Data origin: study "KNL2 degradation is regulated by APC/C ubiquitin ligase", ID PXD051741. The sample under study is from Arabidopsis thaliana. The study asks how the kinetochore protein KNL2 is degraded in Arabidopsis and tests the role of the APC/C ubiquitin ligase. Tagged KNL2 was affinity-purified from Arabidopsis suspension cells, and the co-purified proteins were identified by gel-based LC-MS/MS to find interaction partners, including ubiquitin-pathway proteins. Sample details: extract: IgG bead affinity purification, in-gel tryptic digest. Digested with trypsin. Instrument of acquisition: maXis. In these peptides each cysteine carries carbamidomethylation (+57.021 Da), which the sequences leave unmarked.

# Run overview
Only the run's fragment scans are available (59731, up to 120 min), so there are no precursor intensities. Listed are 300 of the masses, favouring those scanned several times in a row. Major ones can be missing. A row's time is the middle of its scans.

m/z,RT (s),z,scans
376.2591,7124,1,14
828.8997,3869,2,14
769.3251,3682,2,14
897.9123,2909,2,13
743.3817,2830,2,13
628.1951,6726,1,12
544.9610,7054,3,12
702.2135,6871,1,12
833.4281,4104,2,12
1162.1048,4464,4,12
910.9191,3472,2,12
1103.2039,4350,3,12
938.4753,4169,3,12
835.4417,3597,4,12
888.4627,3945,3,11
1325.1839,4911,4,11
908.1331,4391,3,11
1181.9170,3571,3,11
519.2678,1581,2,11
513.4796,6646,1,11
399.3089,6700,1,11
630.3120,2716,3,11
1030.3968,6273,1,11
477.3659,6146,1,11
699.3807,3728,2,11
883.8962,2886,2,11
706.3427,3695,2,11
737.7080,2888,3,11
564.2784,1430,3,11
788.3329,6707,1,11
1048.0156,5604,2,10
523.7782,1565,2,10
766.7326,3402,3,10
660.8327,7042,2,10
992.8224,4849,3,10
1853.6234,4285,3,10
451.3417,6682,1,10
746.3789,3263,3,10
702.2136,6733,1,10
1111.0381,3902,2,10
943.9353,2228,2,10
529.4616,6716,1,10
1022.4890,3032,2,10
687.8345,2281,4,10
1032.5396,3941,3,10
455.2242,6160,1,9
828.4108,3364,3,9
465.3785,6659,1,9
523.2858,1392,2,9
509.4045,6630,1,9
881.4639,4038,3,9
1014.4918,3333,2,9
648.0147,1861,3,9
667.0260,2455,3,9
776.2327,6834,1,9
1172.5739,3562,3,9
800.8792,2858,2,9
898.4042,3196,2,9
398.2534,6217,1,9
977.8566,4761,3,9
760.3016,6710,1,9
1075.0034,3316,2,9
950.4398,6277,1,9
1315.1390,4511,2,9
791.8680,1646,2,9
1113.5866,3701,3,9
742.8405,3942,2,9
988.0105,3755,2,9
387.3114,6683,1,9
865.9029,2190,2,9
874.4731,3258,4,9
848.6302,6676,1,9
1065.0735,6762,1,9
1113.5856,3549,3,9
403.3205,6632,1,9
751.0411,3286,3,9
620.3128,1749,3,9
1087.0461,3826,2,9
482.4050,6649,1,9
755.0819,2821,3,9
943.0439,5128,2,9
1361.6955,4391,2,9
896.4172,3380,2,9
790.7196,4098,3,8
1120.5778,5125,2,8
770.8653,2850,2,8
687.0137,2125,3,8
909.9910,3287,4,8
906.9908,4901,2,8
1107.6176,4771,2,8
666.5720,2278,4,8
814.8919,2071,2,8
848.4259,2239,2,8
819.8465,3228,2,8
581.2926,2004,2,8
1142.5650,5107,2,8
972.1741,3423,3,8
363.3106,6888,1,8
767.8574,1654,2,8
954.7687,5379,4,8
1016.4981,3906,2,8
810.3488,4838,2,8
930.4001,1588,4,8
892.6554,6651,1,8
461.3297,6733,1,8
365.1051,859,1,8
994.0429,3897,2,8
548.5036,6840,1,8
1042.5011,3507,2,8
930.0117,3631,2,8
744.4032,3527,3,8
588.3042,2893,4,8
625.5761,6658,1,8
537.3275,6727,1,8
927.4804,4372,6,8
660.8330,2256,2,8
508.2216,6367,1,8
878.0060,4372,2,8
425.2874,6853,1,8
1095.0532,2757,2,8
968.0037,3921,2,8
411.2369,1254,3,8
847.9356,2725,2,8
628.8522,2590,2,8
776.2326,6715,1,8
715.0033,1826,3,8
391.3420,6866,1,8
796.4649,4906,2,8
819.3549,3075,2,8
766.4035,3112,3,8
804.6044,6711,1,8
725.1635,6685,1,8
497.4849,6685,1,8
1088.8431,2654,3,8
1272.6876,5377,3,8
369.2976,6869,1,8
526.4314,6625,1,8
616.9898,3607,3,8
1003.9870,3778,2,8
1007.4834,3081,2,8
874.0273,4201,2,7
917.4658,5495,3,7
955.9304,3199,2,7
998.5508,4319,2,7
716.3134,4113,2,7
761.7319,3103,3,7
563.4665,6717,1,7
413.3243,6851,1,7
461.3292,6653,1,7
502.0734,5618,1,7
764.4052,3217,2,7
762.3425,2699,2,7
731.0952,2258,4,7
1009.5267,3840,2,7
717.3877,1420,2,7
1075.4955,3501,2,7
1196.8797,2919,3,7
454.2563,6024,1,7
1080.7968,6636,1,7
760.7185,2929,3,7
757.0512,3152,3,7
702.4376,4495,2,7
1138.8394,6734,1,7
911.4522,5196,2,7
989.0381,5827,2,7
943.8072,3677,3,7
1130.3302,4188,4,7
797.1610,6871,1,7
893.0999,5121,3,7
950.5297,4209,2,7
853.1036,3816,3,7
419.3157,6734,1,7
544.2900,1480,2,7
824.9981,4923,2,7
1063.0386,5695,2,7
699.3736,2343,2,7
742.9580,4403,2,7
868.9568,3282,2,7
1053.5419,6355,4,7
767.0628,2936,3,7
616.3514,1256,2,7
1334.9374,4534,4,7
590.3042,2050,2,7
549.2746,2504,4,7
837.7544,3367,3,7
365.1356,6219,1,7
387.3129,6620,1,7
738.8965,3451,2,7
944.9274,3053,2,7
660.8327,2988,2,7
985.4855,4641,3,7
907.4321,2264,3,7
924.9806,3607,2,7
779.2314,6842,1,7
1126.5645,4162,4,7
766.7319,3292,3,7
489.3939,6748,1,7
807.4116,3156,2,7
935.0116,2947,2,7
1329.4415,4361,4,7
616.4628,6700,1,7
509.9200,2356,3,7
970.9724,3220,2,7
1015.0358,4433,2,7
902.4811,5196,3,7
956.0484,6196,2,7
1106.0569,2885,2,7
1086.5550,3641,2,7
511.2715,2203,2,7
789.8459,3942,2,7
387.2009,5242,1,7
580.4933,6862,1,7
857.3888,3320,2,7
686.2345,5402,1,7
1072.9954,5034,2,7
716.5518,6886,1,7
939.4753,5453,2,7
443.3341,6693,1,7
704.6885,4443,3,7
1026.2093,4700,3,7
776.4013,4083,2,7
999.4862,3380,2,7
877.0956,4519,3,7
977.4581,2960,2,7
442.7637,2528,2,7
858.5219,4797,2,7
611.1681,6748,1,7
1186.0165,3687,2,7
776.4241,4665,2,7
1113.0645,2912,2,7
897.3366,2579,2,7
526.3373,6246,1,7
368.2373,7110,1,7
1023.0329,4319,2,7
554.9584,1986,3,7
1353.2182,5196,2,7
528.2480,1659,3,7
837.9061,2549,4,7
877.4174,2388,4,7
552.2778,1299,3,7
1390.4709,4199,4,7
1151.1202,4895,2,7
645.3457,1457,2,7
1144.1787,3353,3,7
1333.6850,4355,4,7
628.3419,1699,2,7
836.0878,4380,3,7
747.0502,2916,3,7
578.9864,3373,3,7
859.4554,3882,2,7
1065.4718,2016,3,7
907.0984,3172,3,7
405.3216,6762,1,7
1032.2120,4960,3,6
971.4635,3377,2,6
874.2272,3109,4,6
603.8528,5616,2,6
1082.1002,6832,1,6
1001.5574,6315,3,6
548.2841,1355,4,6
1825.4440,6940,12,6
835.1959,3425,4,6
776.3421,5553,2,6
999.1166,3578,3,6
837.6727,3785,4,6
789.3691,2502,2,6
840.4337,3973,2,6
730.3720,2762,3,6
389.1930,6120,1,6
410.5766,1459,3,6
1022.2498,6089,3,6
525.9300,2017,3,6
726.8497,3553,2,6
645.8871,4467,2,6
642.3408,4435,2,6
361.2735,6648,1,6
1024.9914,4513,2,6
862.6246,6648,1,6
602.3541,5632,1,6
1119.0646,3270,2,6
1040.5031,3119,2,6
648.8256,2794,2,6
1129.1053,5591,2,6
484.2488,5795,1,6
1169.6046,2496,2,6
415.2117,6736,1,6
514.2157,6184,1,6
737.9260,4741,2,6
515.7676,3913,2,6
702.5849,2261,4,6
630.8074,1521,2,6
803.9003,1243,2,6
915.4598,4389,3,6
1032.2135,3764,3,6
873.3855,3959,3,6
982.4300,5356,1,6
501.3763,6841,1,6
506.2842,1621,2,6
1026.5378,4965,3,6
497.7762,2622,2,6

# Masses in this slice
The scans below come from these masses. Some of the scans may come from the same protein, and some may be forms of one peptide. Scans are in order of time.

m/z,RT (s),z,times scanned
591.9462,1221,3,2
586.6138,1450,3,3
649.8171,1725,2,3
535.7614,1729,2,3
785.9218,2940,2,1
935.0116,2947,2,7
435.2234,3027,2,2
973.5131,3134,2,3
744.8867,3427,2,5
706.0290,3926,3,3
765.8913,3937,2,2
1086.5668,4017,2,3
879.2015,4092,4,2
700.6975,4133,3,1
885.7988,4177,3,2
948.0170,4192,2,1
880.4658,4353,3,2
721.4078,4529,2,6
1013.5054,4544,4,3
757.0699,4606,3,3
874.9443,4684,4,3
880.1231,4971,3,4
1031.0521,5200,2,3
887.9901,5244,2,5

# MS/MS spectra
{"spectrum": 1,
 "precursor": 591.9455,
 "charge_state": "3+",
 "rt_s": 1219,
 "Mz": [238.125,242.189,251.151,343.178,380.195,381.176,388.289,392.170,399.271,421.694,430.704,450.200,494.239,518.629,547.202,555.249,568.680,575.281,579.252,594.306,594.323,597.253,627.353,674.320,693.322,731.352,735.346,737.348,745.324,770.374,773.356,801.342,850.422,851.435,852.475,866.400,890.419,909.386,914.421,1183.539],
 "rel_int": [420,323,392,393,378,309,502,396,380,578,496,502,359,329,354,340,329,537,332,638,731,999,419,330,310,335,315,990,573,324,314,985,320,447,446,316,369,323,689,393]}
Peak annotations:
mz,ion
380.195,internal-HEL
381.176,y3
392.170,y7-H2O 2+
421.694,b8-H2O 2+
430.704,b8 2+
579.252,y5-H2O
594.306,b6
597.253,y5
731.352,b7
735.346,y13-H2O 2+
737.348,y7-CH4SO
801.342,y7
850.422,y8-CH4SO
914.421,y8
Plausible peptides: {"GTQAHVHELGFSEM(ox)SK": 0.90}
From: Protein transport protein SEC23 F (SEC23F, Q8VXX0) (or a close relative)

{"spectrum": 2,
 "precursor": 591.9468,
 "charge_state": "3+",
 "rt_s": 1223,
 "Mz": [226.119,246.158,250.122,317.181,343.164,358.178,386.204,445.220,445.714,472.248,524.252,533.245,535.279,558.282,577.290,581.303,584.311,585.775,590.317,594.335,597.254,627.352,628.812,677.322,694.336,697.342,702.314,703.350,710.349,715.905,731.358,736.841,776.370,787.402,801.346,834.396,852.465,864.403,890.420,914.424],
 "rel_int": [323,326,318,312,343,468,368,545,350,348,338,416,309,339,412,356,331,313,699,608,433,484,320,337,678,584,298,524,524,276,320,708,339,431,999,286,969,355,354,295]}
The same precursor as scan 1 and at about the same time. The peaks in common include that scan's b7, y5, y7 and y8.
Peak annotations:
mz,ion
317.181,y3-CH4SO
358.178,b4
597.254,y5
697.342,b13 2+
731.358,b7
801.346,y7
914.424,y8
Plausible peptides: {"GTQAHVHELGFSEM(ox)SK": 0.75}
From: Protein transport protein SEC23 F (SEC23F, Q8VXX0) (or a close relative), if the peptide is right

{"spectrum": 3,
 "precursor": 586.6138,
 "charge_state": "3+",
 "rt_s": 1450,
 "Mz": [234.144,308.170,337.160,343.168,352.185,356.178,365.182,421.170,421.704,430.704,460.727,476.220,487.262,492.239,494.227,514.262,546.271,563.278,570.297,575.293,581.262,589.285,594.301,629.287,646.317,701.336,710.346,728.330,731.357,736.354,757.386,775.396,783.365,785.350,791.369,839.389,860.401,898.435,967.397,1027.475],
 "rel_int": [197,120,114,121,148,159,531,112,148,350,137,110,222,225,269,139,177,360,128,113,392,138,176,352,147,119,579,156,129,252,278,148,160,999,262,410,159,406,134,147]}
Relative to scan 1, this peptide measures about 16.00 Da lighter. Shared peaks include scan 1's b6, b7 and b8 2+. Moved by the same mass: that scan's y3 to 365.182, y5 to 581.262, y7 to 785.350, y8 to 898.435.
Peak annotations:
mz,ion
234.144,y2
308.170,internal-AHV
337.160,internal-QAH
365.182,y3
421.170,internal-GFSE
430.704,b8 2+
476.220,y4-H2O
494.227,y4
581.262,y5
589.285,b11 2+
594.301,b6
728.330,y6
731.357,b7
736.354,y13 2+
785.350,y7
791.369,y14-H2O 2+
860.401,b8
898.435,y8
1027.475,y9
Plausible peptides: {"GTQAHVHELGFSEMSK": 0.99}
From: Protein transport protein SEC23 F (SEC23F, Q8VXX0) (or a close relative)

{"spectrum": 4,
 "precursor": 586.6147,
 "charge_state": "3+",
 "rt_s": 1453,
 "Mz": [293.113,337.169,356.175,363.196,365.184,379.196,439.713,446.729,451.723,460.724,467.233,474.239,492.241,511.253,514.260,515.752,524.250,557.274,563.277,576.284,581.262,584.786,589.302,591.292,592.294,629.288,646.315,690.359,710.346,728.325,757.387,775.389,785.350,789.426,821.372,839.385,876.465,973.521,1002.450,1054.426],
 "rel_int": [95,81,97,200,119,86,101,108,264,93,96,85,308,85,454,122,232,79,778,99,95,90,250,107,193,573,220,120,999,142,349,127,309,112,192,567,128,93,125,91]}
The same precursor as scan 3 and at about the same time. Shared peaks include that scan's y3, y5, y6 and y7.
Peak annotations:
mz,ion
365.184,y3
515.752,b10 2+
576.284,b6-H2O
581.262,y5
589.302,b11 2+
728.325,y6
785.350,y7
Plausible peptides: {"GTQAHVHELGFSEMSK": 0.75}
From: Protein transport protein SEC23 F (SEC23F, Q8VXX0) (or a close relative), if the peptide is right

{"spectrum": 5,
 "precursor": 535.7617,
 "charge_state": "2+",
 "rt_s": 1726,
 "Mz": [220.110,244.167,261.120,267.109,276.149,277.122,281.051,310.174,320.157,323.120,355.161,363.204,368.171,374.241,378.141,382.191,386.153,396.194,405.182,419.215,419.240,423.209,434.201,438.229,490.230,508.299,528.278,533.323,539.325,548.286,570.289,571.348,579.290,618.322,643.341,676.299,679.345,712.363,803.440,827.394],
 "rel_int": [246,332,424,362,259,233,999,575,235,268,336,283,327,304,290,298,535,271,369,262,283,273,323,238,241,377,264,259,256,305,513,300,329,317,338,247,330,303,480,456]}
Peak annotations:
mz,ion
310.174,y2
570.289,y4
712.363,y6
827.394,y7
Plausible peptides: {"DKDAAPYYK": 0.70}
From: Protein transport protein SEC23 F (SEC23F, Q8VXX0) (or a close relative), if the peptide is right

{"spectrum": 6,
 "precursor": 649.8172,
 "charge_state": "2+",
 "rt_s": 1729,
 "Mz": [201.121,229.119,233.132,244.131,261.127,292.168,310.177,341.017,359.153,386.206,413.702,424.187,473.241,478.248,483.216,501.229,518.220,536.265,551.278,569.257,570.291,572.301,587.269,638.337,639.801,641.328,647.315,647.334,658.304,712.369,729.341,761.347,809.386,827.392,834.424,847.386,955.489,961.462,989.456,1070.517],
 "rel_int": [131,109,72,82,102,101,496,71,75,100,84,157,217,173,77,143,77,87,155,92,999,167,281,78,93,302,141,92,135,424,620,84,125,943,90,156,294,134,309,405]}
Peak annotations:
mz,ion
201.121,a2
229.119,b2
244.131,internal-DK
292.168,y2-H2O
310.177,y2
359.153,internal-DKD
386.206,internal-KDAA
413.702,b8 2+
424.187,internal-PYY
473.241,y3
478.248,y8 2+
569.257,b5-H2O
570.291,y4
587.269,b5
641.328,y5
658.304,b6
712.369,y6
729.341,b7
809.386,y7-H2O
827.392,y7
955.489,y8
961.462,a9
989.456,b9
1070.517,y9
Plausible peptides: {"DLDKDAAPYYK": 0.99}
From: Protein transport protein SEC23 F (SEC23F, Q8VXX0) (or a close relative)

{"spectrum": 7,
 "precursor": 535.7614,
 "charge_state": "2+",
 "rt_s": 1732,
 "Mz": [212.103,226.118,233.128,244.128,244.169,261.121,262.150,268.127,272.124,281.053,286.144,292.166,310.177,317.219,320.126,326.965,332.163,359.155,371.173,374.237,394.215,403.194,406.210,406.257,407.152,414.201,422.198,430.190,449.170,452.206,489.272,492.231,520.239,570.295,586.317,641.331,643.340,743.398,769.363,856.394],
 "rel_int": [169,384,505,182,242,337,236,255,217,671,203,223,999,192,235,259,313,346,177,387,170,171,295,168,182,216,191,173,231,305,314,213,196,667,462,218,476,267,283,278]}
Compared with scan 6, the neutral mass is about 228.11 Da lighter. Shared peaks include that scan's y2, y4 and y5. Moved by the same mass: scan 6's b5 to 359.155 (b3 here), b6 to 430.190 (b4 here).
Peak annotations:
mz,ion
226.118,b2-H2O
244.128,b2
292.166,y2-H2O
310.177,y2
332.163,internal-APY
359.155,b3
414.201,y7 2+
430.190,b4
570.295,y4
641.331,y5
Plausible peptides: {"DKDAAPYYK": 0.95}
From: Protein transport protein SEC23 F (SEC23F, Q8VXX0) (or a close relative)

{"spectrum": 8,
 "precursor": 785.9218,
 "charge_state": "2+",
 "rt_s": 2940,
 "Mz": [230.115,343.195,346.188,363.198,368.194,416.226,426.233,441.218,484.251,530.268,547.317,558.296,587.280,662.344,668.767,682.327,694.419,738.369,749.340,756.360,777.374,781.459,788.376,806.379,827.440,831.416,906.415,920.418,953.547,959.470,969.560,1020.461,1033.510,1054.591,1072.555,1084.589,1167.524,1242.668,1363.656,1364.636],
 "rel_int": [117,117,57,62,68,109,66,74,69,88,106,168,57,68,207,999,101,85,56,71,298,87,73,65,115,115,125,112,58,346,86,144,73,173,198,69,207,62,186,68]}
Peak annotations:
mz,ion
368.194,b5-H2O
558.296,y6
831.416,y8
959.470,y10
1072.555,y11
1242.668,y13
Plausible peptides: {"SVAAGLLGACLPGTGAR": 0.90}
From: Protein transport protein SEC23 F (SEC23F, Q8VXX0) (or a close relative)

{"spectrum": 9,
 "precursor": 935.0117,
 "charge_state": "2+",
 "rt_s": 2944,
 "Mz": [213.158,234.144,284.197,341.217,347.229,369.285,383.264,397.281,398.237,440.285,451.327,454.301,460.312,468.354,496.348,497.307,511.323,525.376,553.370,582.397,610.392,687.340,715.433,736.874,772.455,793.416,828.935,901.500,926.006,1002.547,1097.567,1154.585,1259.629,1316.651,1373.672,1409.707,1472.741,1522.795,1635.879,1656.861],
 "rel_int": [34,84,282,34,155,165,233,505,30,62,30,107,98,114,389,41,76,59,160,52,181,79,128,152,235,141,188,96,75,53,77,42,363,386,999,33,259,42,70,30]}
Peak annotations:
mz,ion
213.158,b2
234.144,y2
284.197,b3
341.217,internal-ALVG
347.229,y3
369.285,a4
383.264,internal-VALV
397.281,b4
460.312,y4
468.354,a5
496.348,b5
525.376,a6
553.370,b6
582.397,a7
610.392,b7
687.340,y14 2+
715.433,y7
736.874,y15 2+
772.455,y8
793.416,y16 2+
828.935,y17 2+
901.500,y9
926.006,parent-H2O 2+
1002.547,y10
1097.567,b11
1154.585,b12
1259.629,y12
1316.651,y13
1373.672,y14
1409.707,b15
1472.741,y15
1522.795,b16
1635.879,b17
1656.861,y17
Plausible peptides: {"IVALVGGPCTEGPGTIISK": 0.99}
From: Protein transport protein SEC23 F (SEC23F, Q8VXX0)

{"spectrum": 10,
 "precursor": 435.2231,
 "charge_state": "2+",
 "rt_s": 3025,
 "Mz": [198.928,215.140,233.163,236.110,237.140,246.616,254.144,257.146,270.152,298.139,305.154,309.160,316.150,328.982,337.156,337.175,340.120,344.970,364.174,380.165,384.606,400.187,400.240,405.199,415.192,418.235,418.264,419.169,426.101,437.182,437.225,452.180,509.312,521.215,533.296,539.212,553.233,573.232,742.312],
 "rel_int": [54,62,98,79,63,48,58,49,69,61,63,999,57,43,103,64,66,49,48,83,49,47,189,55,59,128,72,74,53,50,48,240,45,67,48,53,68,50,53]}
Peak annotations:
mz,ion
298.139,internal-DSI-H2O
309.160,a2
316.150,internal-DSI
337.156,b2
418.264,y4
452.180,b3
533.296,y5
539.212,b4
Plausible peptides: {"(+26)-FYDSIAK": 0.80}
From: Protein transport protein SEC23 F (SEC23F, Q8VXX0) (or a close relative), if the peptide is right

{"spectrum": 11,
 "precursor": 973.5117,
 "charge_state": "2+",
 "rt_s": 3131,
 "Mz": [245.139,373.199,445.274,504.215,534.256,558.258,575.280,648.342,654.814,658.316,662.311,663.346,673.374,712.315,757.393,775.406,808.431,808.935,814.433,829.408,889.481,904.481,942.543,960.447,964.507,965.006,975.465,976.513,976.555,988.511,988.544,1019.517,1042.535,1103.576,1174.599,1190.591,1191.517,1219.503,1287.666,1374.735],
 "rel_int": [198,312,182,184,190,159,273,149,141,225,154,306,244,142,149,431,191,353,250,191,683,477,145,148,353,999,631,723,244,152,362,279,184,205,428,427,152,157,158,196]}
Peak annotations:
mz,ion
663.346,y7
808.935,y15 2+
814.433,b7
904.481,y9
964.507,parent-H2O 2+
965.006,parent-NH3 2+
1019.517,y10
1042.535,b9
Plausible peptides: {"EVTKDQILDQLGLGSSSR": 0.90}
From: Protein transport protein SEC23 F (SEC23F, Q8VXX0)

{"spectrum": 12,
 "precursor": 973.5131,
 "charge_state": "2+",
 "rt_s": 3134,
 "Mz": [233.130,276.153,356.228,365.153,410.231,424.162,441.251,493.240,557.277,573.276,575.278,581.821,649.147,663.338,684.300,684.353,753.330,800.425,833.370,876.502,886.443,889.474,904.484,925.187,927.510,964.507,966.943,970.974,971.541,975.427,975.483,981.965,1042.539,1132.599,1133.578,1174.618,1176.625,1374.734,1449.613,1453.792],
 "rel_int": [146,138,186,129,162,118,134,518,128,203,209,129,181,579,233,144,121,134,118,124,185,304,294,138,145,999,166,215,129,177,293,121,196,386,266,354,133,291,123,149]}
Same precursor as scan 11 and at about the same time. The peaks in common include that scan's b9, y7 and y9.
Peak annotations:
mz,ion
493.240,y5
663.338,y7
800.425,y15-NH3 2+
886.443,b17 2+
904.484,y9
927.510,b8
964.507,parent-H2O 2+
1042.539,b9
1132.599,y11
1453.792,b13
Plausible peptides: {"EVTKDQILDQLGLGSSSR": 0.90}
From: Protein transport protein SEC23 F (SEC23F, Q8VXX0)

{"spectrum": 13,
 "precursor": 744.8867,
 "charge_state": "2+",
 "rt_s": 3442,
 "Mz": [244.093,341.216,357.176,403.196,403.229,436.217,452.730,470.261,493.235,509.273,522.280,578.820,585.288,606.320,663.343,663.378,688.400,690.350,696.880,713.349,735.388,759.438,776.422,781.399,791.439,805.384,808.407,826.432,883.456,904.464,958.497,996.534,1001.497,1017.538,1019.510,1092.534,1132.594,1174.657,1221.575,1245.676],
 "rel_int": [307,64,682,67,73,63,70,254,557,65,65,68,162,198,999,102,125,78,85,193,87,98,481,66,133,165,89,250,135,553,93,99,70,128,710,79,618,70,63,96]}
Relative to scan 11, this peptide measures about 457.25 Da lighter. Recurring here: scan 11's y7 and y10. Moved by the same mass: scan 11's b7 to 357.176 (b3 here), b9 to 585.288 (b5 here).
Peak annotations:
mz,ion
244.093,b2
341.216,internal-LGLG
357.176,b3
436.217,y4
470.261,b4
493.235,y5
585.288,b5
606.320,y6
663.343,y7
713.349,b6
776.422,y8
826.432,b7
883.456,b8
996.534,b9
1001.497,y10-H2O
1019.510,y10
1132.594,y11
1245.676,y12
Plausible peptides: {"DQILDQLGLGSSSR": 0.99}
From: Protein transport protein SEC23 F (SEC23F, Q8VXX0)

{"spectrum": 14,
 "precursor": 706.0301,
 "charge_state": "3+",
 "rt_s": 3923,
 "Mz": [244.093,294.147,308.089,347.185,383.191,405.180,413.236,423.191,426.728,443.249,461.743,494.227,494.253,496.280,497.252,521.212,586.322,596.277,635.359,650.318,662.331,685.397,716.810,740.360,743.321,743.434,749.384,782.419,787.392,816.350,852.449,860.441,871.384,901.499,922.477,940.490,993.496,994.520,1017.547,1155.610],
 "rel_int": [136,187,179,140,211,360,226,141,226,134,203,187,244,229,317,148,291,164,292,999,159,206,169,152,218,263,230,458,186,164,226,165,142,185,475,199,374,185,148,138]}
Peak annotations:
mz,ion
244.093,internal-DQ
294.147,y2
405.180,y3-H2O
423.191,y3
461.743,b9-H2O 2+
494.227,y4
586.322,y6-CH4SO
650.318,y6
749.384,y7
782.419,b7
922.477,b9-H2O
940.490,b9
Plausible peptides: {"GHVLDLFASALDQVGVAEM(ox)K": 0.90}
From: Protein transport protein SEC23 F (SEC23F, Q8VXX0) (or a close relative)

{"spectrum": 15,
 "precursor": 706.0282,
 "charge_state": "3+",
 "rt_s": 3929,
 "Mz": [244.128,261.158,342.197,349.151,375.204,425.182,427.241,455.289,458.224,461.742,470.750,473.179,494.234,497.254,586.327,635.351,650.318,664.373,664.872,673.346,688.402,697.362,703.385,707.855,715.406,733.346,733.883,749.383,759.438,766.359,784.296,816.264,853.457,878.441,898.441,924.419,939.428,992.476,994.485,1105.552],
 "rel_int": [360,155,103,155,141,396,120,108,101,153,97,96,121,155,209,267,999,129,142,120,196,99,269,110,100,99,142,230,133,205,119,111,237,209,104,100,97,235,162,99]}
The same precursor as scan 14 and at about the same time. Recurring here: scan 14's y4, y6 and y7.
Peak annotations:
mz,ion
461.742,b9-H2O 2+
470.750,b9 2+
494.234,y4
497.254,b10-H2O 2+
635.351,b6
650.318,y6
733.883,b14 2+
749.383,y7
853.457,b8
992.476,y9
1105.552,y10
Plausible peptides: {"GHVLDLFASALDQVGVAEM(ox)K": 0.90}
From: Protein transport protein SEC23 F (SEC23F, Q8VXX0) (or a close relative)

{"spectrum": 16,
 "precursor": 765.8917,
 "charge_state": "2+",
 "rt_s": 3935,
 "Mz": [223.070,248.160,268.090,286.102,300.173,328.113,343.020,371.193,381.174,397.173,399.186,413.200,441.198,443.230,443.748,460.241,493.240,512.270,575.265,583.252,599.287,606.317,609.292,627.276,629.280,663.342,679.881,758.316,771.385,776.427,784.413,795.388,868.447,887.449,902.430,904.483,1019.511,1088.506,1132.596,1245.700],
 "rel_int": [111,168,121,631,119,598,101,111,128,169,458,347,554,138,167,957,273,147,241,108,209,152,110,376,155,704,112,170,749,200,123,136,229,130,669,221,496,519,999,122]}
Relative to scan 13, this peptide measures about 42.01 Da heavier. The peaks in common include scan 13's y5, y6, y7, y8, y10, y11 and y12. Moved by the same mass: scan 13's b2 to 286.102, b3 to 399.186, b4 to 512.270, b7 to 868.447.
Peak annotations:
mz,ion
268.090,b2-H2O
286.102,b2
371.193,a3
381.174,b3-H2O
399.186,b3
443.748,y9-H2O 2+
493.240,y5
512.270,b4
606.317,y6
609.292,b5-H2O
663.342,y7
776.427,y8
868.447,b7
887.449,y9-NH3
904.483,y9
1019.511,y10
1132.596,y11
1245.700,y12
Plausible peptides: {"(ac)-DQILDQLGLGSSSR": 0.85}
From: Protein transport protein SEC23 F (SEC23F, Q8VXX0)

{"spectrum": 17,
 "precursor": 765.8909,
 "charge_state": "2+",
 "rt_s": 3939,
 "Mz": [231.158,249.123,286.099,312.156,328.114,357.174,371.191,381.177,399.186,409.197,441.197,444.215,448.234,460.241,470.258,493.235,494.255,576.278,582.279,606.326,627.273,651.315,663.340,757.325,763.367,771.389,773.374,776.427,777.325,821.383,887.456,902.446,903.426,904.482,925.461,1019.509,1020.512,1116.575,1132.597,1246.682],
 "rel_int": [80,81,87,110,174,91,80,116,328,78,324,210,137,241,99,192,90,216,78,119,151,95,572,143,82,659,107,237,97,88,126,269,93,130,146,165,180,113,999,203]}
The same precursor as scan 16 and at about the same time. The peaks in common include scan 16's b3, y5, y6, y7, y8, y9, y10 and y11.
Peak annotations:
mz,ion
286.099,b2
357.174,internal-LDQ
371.191,a3
381.177,b3-H2O
399.186,b3
470.258,internal-QILD
493.235,y5
494.255,b4-H2O
606.326,y6
663.340,y7
776.427,y8
887.456,y9-NH3
904.482,y9
925.461,b8
1019.509,y10
1020.512,y10 M+1
1132.597,y11
Plausible peptides: {"(ac)-DQILDQLGLGSSSR": 0.80}
From: Protein transport protein SEC23 F (SEC23F, Q8VXX0), if the peptide is right

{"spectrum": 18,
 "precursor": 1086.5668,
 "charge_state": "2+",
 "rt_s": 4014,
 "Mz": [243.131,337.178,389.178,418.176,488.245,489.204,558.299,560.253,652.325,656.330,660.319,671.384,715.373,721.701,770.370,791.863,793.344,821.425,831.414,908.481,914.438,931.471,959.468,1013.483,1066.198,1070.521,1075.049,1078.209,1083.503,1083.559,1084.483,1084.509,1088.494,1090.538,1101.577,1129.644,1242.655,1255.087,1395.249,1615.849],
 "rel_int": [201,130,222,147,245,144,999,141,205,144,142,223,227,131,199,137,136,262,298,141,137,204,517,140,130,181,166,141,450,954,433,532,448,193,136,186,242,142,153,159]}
Relative to scan 8, this peptide measures about 601.29 Da heavier. Shared peaks include that scan's y6, y8, y10 and y13.
Peak annotations:
mz,ion
418.176,b4
489.204,b5
558.299,y6
671.384,y7
831.414,y8
959.468,y10
1242.655,y13
Plausible peptides: {"CTGVALSVAAGLLGACLPGTGAR": 0.90}
From: Protein transport protein SEC23 F (SEC23F, Q8VXX0) (or a close relative)

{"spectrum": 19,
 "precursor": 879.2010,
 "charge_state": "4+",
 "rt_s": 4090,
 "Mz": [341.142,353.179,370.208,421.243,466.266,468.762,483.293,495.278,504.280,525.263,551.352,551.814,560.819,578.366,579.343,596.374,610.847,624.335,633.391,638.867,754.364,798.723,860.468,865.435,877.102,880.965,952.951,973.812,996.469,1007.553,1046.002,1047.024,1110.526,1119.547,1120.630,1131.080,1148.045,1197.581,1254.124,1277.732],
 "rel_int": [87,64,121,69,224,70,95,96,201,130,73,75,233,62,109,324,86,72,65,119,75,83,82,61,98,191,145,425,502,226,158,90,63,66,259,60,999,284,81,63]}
Peak annotations:
mz,ion
353.179,b4-NH3
370.208,b4
466.266,b5-NH3
483.293,b5
525.263,internal-PENAL
578.366,b6-H2O
596.374,b6
624.335,internal-PENALV
798.723,y22 3+
952.951,y17 2+
996.469,y18 2+
1007.553,b10
1046.002,y19 2+
1110.526,y20-H2O 2+
1120.630,b11
1148.045,y21 2+
1197.581,y22 2+
1254.124,y23 2+
Plausible peptides: {"QAIGLLPENALVGFVSFGTQAHVHELGFSEMSK": 0.90}
From: Protein transport protein SEC23 F (SEC23F, Q8VXX0) (or a close relative)

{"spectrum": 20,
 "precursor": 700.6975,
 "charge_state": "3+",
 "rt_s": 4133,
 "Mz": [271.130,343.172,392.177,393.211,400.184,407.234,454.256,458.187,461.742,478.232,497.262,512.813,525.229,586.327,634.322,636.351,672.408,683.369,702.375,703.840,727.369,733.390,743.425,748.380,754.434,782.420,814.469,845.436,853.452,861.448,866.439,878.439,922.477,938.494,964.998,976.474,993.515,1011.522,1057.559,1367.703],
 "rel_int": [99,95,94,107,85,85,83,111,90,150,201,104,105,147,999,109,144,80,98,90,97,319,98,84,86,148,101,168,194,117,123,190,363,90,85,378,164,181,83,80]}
Relative to scan 15, the neutral mass is about 15.99 Da lighter. Shared peaks include that scan's b8. Moved by the same mass: that scan's y4 to 478.232, y6 to 634.322, y7 to 733.390, y9 to 976.474.
Peak annotations:
mz,ion
400.184,internal-DQVG
407.234,b4
461.742,b9-H2O 2+
478.232,y4
497.262,b10-H2O 2+
634.322,y6
733.390,y7
782.420,b7
853.452,b8
861.448,y8
922.477,b9-H2O
976.474,y9
993.515,b10-H2O
1011.522,b10
1367.703,b13
Plausible peptides: {"GHVLDLFASALDQVGVAEMK": 0.90}
From: Protein transport protein SEC23 F (SEC23F, Q8VXX0) (or a close relative)

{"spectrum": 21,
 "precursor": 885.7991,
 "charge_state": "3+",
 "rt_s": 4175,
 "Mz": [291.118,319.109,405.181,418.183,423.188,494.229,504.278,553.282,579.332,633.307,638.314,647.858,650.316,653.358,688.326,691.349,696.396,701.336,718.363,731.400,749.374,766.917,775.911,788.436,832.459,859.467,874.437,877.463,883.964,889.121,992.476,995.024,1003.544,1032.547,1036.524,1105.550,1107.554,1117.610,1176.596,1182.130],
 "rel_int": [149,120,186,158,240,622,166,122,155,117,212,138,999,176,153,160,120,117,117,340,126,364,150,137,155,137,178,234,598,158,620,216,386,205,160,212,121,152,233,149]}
Compared with scan 14, the neutral mass is about 539.31 Da heavier. The peaks in common include scan 14's y3, y4, y6 and y7.
Peak annotations:
mz,ion
405.181,y3-H2O
423.188,y3
494.229,y4
553.282,y10 2+
579.332,b6-H2O
650.316,y6
731.400,b14-H2O 2+
749.374,y7
766.917,b15-H2O 2+
775.911,b15 2+
832.459,b16 2+
992.476,y9
995.024,b19-NH3 2+
1003.544,b19 2+
1105.550,y10
1176.596,y11
Plausible peptides: {"QLVAQGHVLDLFASALDQVGVAEM(ox)K": 0.90}
From: Protein transport protein SEC23 F (SEC23F, Q8VXX0)

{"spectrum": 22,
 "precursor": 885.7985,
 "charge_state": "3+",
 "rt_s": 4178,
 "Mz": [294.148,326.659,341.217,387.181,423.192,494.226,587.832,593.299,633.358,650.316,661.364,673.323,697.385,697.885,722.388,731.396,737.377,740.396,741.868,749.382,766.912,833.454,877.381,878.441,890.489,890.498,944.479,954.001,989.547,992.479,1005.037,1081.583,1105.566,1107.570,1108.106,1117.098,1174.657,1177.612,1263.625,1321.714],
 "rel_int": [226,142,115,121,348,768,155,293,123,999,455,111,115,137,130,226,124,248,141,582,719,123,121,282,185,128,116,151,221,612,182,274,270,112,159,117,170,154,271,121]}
The same precursor as scan 21 and at about the same time. The peaks in common include that scan's y3, y4, y6, y7, y9 and y10.
Peak annotations:
mz,ion
294.148,y2
341.217,b3
423.192,y3
494.226,y4
587.832,b11 2+
593.299,y5
650.316,y6
661.364,b12 2+
731.396,b14-H2O 2+
740.396,b14 2+
749.382,y7
766.912,b15-H2O 2+
833.454,b8
954.001,b18 2+
992.479,y9
1081.583,b21 2+
1105.566,y10
1108.106,b22-H2O 2+
1117.098,b22 2+
1174.657,b11
1263.625,y12
1321.714,b12
Plausible peptides: {"QLVAQGHVLDLFASALDQVGVAEM(ox)K": 0.99}
From: Protein transport protein SEC23 F (SEC23F, Q8VXX0)

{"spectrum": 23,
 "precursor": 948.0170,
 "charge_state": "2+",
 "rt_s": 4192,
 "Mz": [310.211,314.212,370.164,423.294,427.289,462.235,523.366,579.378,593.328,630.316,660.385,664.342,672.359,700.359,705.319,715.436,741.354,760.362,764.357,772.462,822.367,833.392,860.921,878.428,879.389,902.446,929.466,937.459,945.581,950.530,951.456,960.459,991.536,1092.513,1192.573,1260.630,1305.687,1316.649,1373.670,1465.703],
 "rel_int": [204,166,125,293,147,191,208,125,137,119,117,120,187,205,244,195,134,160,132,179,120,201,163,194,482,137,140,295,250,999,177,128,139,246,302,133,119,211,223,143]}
Peak annotations:
mz,ion
310.211,b3
423.294,b4
579.378,b6
630.316,y12 2+
715.436,y7
772.462,y8
1316.649,y13
1373.670,y14
Plausible peptides: {"(+26)-IVALVGGPCTEGPGTIISK": 0.40}
From: Protein transport protein SEC23 F (SEC23F, Q8VXX0), if the peptide is right

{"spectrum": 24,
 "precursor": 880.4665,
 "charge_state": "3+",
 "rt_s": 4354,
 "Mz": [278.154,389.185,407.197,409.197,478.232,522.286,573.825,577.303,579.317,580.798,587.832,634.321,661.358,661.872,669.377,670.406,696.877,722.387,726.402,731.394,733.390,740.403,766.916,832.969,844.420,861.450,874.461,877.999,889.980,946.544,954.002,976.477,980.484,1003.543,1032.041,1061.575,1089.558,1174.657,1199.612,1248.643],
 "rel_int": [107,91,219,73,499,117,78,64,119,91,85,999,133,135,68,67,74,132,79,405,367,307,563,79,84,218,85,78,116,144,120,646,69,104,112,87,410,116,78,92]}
Relative to scan 22, this peptide measures about 16.00 Da lighter. Shared peaks include that scan's b11, b11 2+, b12 2+, b14 2+ and b18 2+. Moved by the same mass: scan 22's y2 to 278.154, y3 to 407.197, y4 to 478.232, y5 to 577.303, y6 to 634.321.
Peak annotations:
mz,ion
278.154,y2
389.185,y3-H2O
407.197,y3
478.232,y4
522.286,b10-H2O 2+
577.303,y5
579.317,b6-H2O
580.798,y11 2+
587.832,b11 2+
634.321,y6
661.358,b12 2+
696.877,b13 2+
731.394,b14-H2O 2+
733.390,y7
740.403,b14 2+
766.916,b15-H2O 2+
844.420,y8-NH3
861.450,y8
874.461,parent-H2O 3+
889.980,b17 2+
946.544,b9
954.002,b18 2+
976.477,y9
1003.543,b19 2+
1032.041,b20 2+
1061.575,b10
1089.558,y10
1174.657,b11
1199.612,y23 2+
Plausible peptides: {"QLVAQGHVLDLFASALDQVGVAEMK": 0.99}
From: Protein transport protein SEC23 F (SEC23F, Q8VXX0)

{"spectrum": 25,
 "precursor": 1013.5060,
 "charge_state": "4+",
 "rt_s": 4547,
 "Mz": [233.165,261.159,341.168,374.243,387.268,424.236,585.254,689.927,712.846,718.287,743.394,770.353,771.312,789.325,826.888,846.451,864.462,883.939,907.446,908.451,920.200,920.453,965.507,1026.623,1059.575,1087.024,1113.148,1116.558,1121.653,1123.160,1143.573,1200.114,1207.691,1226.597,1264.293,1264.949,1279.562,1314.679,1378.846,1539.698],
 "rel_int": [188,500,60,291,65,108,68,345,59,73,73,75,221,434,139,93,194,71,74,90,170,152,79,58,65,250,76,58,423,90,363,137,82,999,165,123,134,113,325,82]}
Peak annotations:
mz,ion
233.165,a2
261.159,b2
374.243,b3
424.236,y7 2+
743.394,y12 2+
908.451,y15 2+
920.200,y31 4+
920.453,y31 4+ M+1
1087.024,y18 2+
1143.573,y19 2+
1200.114,y20 2+
1226.597,y31 3+
1264.293,y32 3+
1539.698,b13
Plausible peptides: {"FLLPASECEYTLDLLLDELQSDQWPVQPGHRPQR": 0.90}
From: Protein transport protein SEC23 F (SEC23F, Q8VXX0)

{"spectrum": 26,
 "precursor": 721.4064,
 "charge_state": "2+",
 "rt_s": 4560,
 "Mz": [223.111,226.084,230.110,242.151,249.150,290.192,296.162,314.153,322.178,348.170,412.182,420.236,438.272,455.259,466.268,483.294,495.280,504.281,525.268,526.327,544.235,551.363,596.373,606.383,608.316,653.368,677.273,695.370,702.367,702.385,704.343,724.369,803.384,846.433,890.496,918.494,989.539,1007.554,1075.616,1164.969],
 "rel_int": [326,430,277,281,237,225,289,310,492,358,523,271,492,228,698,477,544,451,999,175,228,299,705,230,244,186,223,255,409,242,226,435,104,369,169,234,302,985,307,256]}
Relative to scan 19, the neutral mass is about 2071.98 Da lighter. Shared peaks include scan 19's b5, b6 and b10.
Peak annotations:
mz,ion
223.111,y2
242.151,internal-AIG
296.162,b3-NH3
322.178,y3
412.182,internal-PENA
466.268,b5-NH3
483.294,b5
525.268,internal-PENAL
596.373,b6
846.433,y8
918.494,b9-H2O
989.539,b10-H2O
1007.554,b10
Plausible peptides: {"QAIGLLPENALVGF": 0.90}
From: Protein transport protein SEC23 F (SEC23F, Q8VXX0) (or a close relative)

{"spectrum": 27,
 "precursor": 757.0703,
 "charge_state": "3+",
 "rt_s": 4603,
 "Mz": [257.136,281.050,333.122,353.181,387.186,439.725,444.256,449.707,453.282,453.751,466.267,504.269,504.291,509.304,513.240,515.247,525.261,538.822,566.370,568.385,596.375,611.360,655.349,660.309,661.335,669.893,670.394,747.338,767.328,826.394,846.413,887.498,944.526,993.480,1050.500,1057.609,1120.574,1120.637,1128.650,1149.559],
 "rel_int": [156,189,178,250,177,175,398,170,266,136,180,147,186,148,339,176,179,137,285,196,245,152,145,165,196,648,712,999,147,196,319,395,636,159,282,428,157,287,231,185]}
Against scan 26, the neutral mass is about 827.39 Da heavier. Shared peaks include scan 26's b6. Moved by the same mass: that scan's y2 to 1050.500 (y10 here), y3 to 1149.559 (y11 here).
Peak annotations:
mz,ion
353.181,b4-NH3
466.267,b5-NH3
513.240,y5
568.385,a6
596.375,b6
660.309,y6
747.338,y7
846.413,y8
993.480,y9
1050.500,y10
1120.637,b11
1149.559,y11
Plausible peptides: {"QAIGLLPENALVGFVSFGTQAH": 0.90}
From: Protein transport protein SEC23 F (SEC23F, Q8VXX0) (or a close relative)

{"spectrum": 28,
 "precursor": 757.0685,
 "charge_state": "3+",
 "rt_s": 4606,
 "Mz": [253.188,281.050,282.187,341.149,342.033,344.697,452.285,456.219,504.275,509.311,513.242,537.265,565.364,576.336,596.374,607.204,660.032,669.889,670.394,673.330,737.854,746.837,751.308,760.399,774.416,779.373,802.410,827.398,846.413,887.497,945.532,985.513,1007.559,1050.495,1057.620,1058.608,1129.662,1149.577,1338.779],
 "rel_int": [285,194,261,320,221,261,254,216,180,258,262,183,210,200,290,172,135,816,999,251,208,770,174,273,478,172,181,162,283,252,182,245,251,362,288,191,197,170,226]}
Same precursor as scan 27 and at about the same time. The peaks in common include scan 27's b6, y5, y8, y10 and y11.
Peak annotations:
mz,ion
456.219,y4
513.242,y5
596.374,b6
846.413,y8
1007.559,b10
1050.495,y10
1149.577,y11
Plausible peptides: {"QAIGLLPENALVGFVSFGTQAH": 0.90}
From: Protein transport protein SEC23 F (SEC23F, Q8VXX0) (or a close relative)

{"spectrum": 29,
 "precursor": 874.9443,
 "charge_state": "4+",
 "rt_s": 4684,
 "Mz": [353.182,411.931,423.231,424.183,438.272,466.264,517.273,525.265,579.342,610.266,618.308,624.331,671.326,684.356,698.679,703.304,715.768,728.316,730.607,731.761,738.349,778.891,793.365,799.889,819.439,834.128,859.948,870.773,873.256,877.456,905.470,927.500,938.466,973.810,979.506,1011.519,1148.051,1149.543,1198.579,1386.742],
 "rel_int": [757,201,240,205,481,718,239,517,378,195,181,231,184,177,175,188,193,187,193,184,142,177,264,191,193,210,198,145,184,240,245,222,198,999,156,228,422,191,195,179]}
Relative to scan 19, the neutral mass is about 17.03 Da lighter. Shared peaks include that scan's y21 2+. Shifted by that mass: scan 19's b4 to 353.182, b5 to 466.264, b6 to 579.342.
Peak annotations:
mz,ion
353.182,b4
438.272,a5
466.264,b5
525.265,internal-PENAL
579.342,b6
624.331,internal-PENALV
728.316,y6
1148.051,y21 2+
Plausible peptides: {"(pyro)-QAIGLLPENALVGFVSFGTQAHVHELGFSEMSK": 0.60}
From: Protein transport protein SEC23 F (SEC23F, Q8VXX0) (or a close relative), if the peptide is right

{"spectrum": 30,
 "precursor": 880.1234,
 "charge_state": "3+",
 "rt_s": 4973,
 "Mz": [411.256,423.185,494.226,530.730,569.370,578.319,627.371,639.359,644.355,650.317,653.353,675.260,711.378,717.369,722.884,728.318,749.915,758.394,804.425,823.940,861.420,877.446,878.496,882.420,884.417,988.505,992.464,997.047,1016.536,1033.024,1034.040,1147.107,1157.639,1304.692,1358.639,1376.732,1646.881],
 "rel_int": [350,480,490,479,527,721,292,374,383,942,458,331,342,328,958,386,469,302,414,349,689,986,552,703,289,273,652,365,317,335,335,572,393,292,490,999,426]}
Relative to scan 22, this peptide measures about 17.03 Da lighter. Shared peaks include scan 22's y3, y4, y6 and y9. Moved by the same mass: that scan's b11 to 1157.639, b12 to 1304.692.
Peak annotations:
mz,ion
423.185,y3
494.226,y4
650.317,y6
717.369,b7
722.884,b14-H2O 2+
758.394,b15-H2O 2+
823.940,b16 2+
877.446,y8
992.464,y9
1157.639,b11
1304.692,b12
1646.881,b16
Plausible peptides: {"(pyro)-QLVAQGHVLDLFASALDQVGVAEM(ox)K": 0.90}
From: Protein transport protein SEC23 F (SEC23F, Q8VXX0)

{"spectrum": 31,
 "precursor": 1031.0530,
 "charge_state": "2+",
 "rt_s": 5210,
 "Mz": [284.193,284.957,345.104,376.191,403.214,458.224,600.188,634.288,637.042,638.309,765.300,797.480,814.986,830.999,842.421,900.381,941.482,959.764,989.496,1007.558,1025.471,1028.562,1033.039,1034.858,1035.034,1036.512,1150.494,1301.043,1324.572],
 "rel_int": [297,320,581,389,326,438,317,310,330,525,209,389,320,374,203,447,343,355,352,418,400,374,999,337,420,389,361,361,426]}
Against scan 28, the neutral mass is about 208.09 Da lighter. Recurring here: that scan's b10. Shifted by that mass: scan 28's y8 to 638.309 (y6 here), y10 to 842.421 (y8 here), y11 to 941.482 (y9 here).
Peak annotations:
mz,ion
638.309,y6
842.421,y8
941.482,y9
1007.558,b10
Plausible peptides: {"QAIGLLPENALVGFVSFGTQ": 0.60}
From: Protein transport protein SEC23 F (SEC23F, Q8VXX0) (or a close relative), if the peptide is right

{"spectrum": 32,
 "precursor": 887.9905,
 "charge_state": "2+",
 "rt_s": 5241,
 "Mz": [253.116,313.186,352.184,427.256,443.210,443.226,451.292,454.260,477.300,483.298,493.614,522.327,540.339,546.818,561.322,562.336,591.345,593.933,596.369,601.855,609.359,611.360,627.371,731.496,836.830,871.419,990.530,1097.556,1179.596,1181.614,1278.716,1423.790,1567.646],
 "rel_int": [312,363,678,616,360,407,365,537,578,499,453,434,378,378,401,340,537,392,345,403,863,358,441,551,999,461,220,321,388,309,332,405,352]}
Relative to scan 26, this peptide measures about 333.17 Da heavier. Shared peaks include scan 26's b5 and b6. Moved by the same mass: that scan's y8 to 1179.596 (y11 here).
Peak annotations:
mz,ion
253.116,y2
313.186,b3
352.184,y3
483.298,b5
596.369,b6
990.530,b10-NH3
1179.596,y11
1423.790,b14
Plausible peptides: {"QAIGLLPENALVGFVSF": 0.80}
From: Protein transport protein SEC23 F (SEC23F, Q8VXX0) (or a close relative), if the peptide is right

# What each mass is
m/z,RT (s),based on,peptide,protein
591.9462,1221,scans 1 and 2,GTQAHVHELGFSEM(ox)SK,SEC23F (or a close relative)
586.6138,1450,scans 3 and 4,GTQAHVHELGFSEMSK,SEC23F (or a close relative)
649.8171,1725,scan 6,DLDKDAAPYYK,SEC23F (or a close relative)
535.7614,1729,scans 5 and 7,DKDAAPYYK,SEC23F (or a close relative)
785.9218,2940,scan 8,SVAAGLLGACLPGTGAR,SEC23F (or a close relative)
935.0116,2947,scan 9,IVALVGGPCTEGPGTIISK,SEC23F
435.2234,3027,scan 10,(+26)-FYDSIAK (uncertain),"SEC23F (or a close relative), if the peptide is right"
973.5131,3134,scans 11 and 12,EVTKDQILDQLGLGSSSR,SEC23F
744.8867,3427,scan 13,DQILDQLGLGSSSR,SEC23F
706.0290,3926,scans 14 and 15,GHVLDLFASALDQVGVAEM(ox)K,SEC23F (or a close relative)
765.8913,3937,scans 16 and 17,(ac)-DQILDQLGLGSSSR,SEC23F
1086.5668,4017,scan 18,CTGVALSVAAGLLGACLPGTGAR,SEC23F (or a close relative)
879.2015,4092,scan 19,QAIGLLPENALVGFVSFGTQAHVHELGFSEMSK,SEC23F (or a close relative)
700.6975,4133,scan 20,GHVLDLFASALDQVGVAEMK,SEC23F (or a close relative)
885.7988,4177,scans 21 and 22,QLVAQGHVLDLFASALDQVGVAEM(ox)K,SEC23F
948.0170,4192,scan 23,(+26)-IVALVGGPCTEGPGTIISK (only a guess),"SEC23F, if the peptide is right"
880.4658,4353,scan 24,QLVAQGHVLDLFASALDQVGVAEMK,SEC23F
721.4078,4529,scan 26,QAIGLLPENALVGF,SEC23F (or a close relative)
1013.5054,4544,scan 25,FLLPASECEYTLDLLLDELQSDQWPVQPGHRPQR,SEC23F
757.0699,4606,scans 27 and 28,QAIGLLPENALVGFVSFGTQAH,SEC23F (or a close relative)
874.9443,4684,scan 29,(pyro)-QAIGLLPENALVGFVSFGTQAHVHELGFSEMSK (uncertain),"SEC23F (or a close relative), if the peptide is right"
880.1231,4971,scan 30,(pyro)-QLVAQGHVLDLFASALDQVGVAEM(ox)K,SEC23F
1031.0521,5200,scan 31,QAIGLLPENALVGFVSFGTQ (uncertain),"SEC23F (or a close relative), if the peptide is right"
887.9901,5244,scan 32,QAIGLLPENALVGFVSF (uncertain),"SEC23F (or a close relative), if the peptide is right"

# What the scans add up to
- Scans 1, 3, 6, 7, 8, 9, 11, 12, 13, 14, 15, 16, 18, 19, 20, 21, 22, 24, 25, 26, 27, 28 and 30: 14 peptides of Protein transport protein SEC23 F (SEC23F, Q8VXX0). These scans cover residues 158-190, 199-216, 239-314, 325-335 and 347-371 of its 772 residues. 9 of the peptides could also come from a close relative. Scans 2, 4, 5, 10, 17, 23, 29, 31 and 32 may belong here too.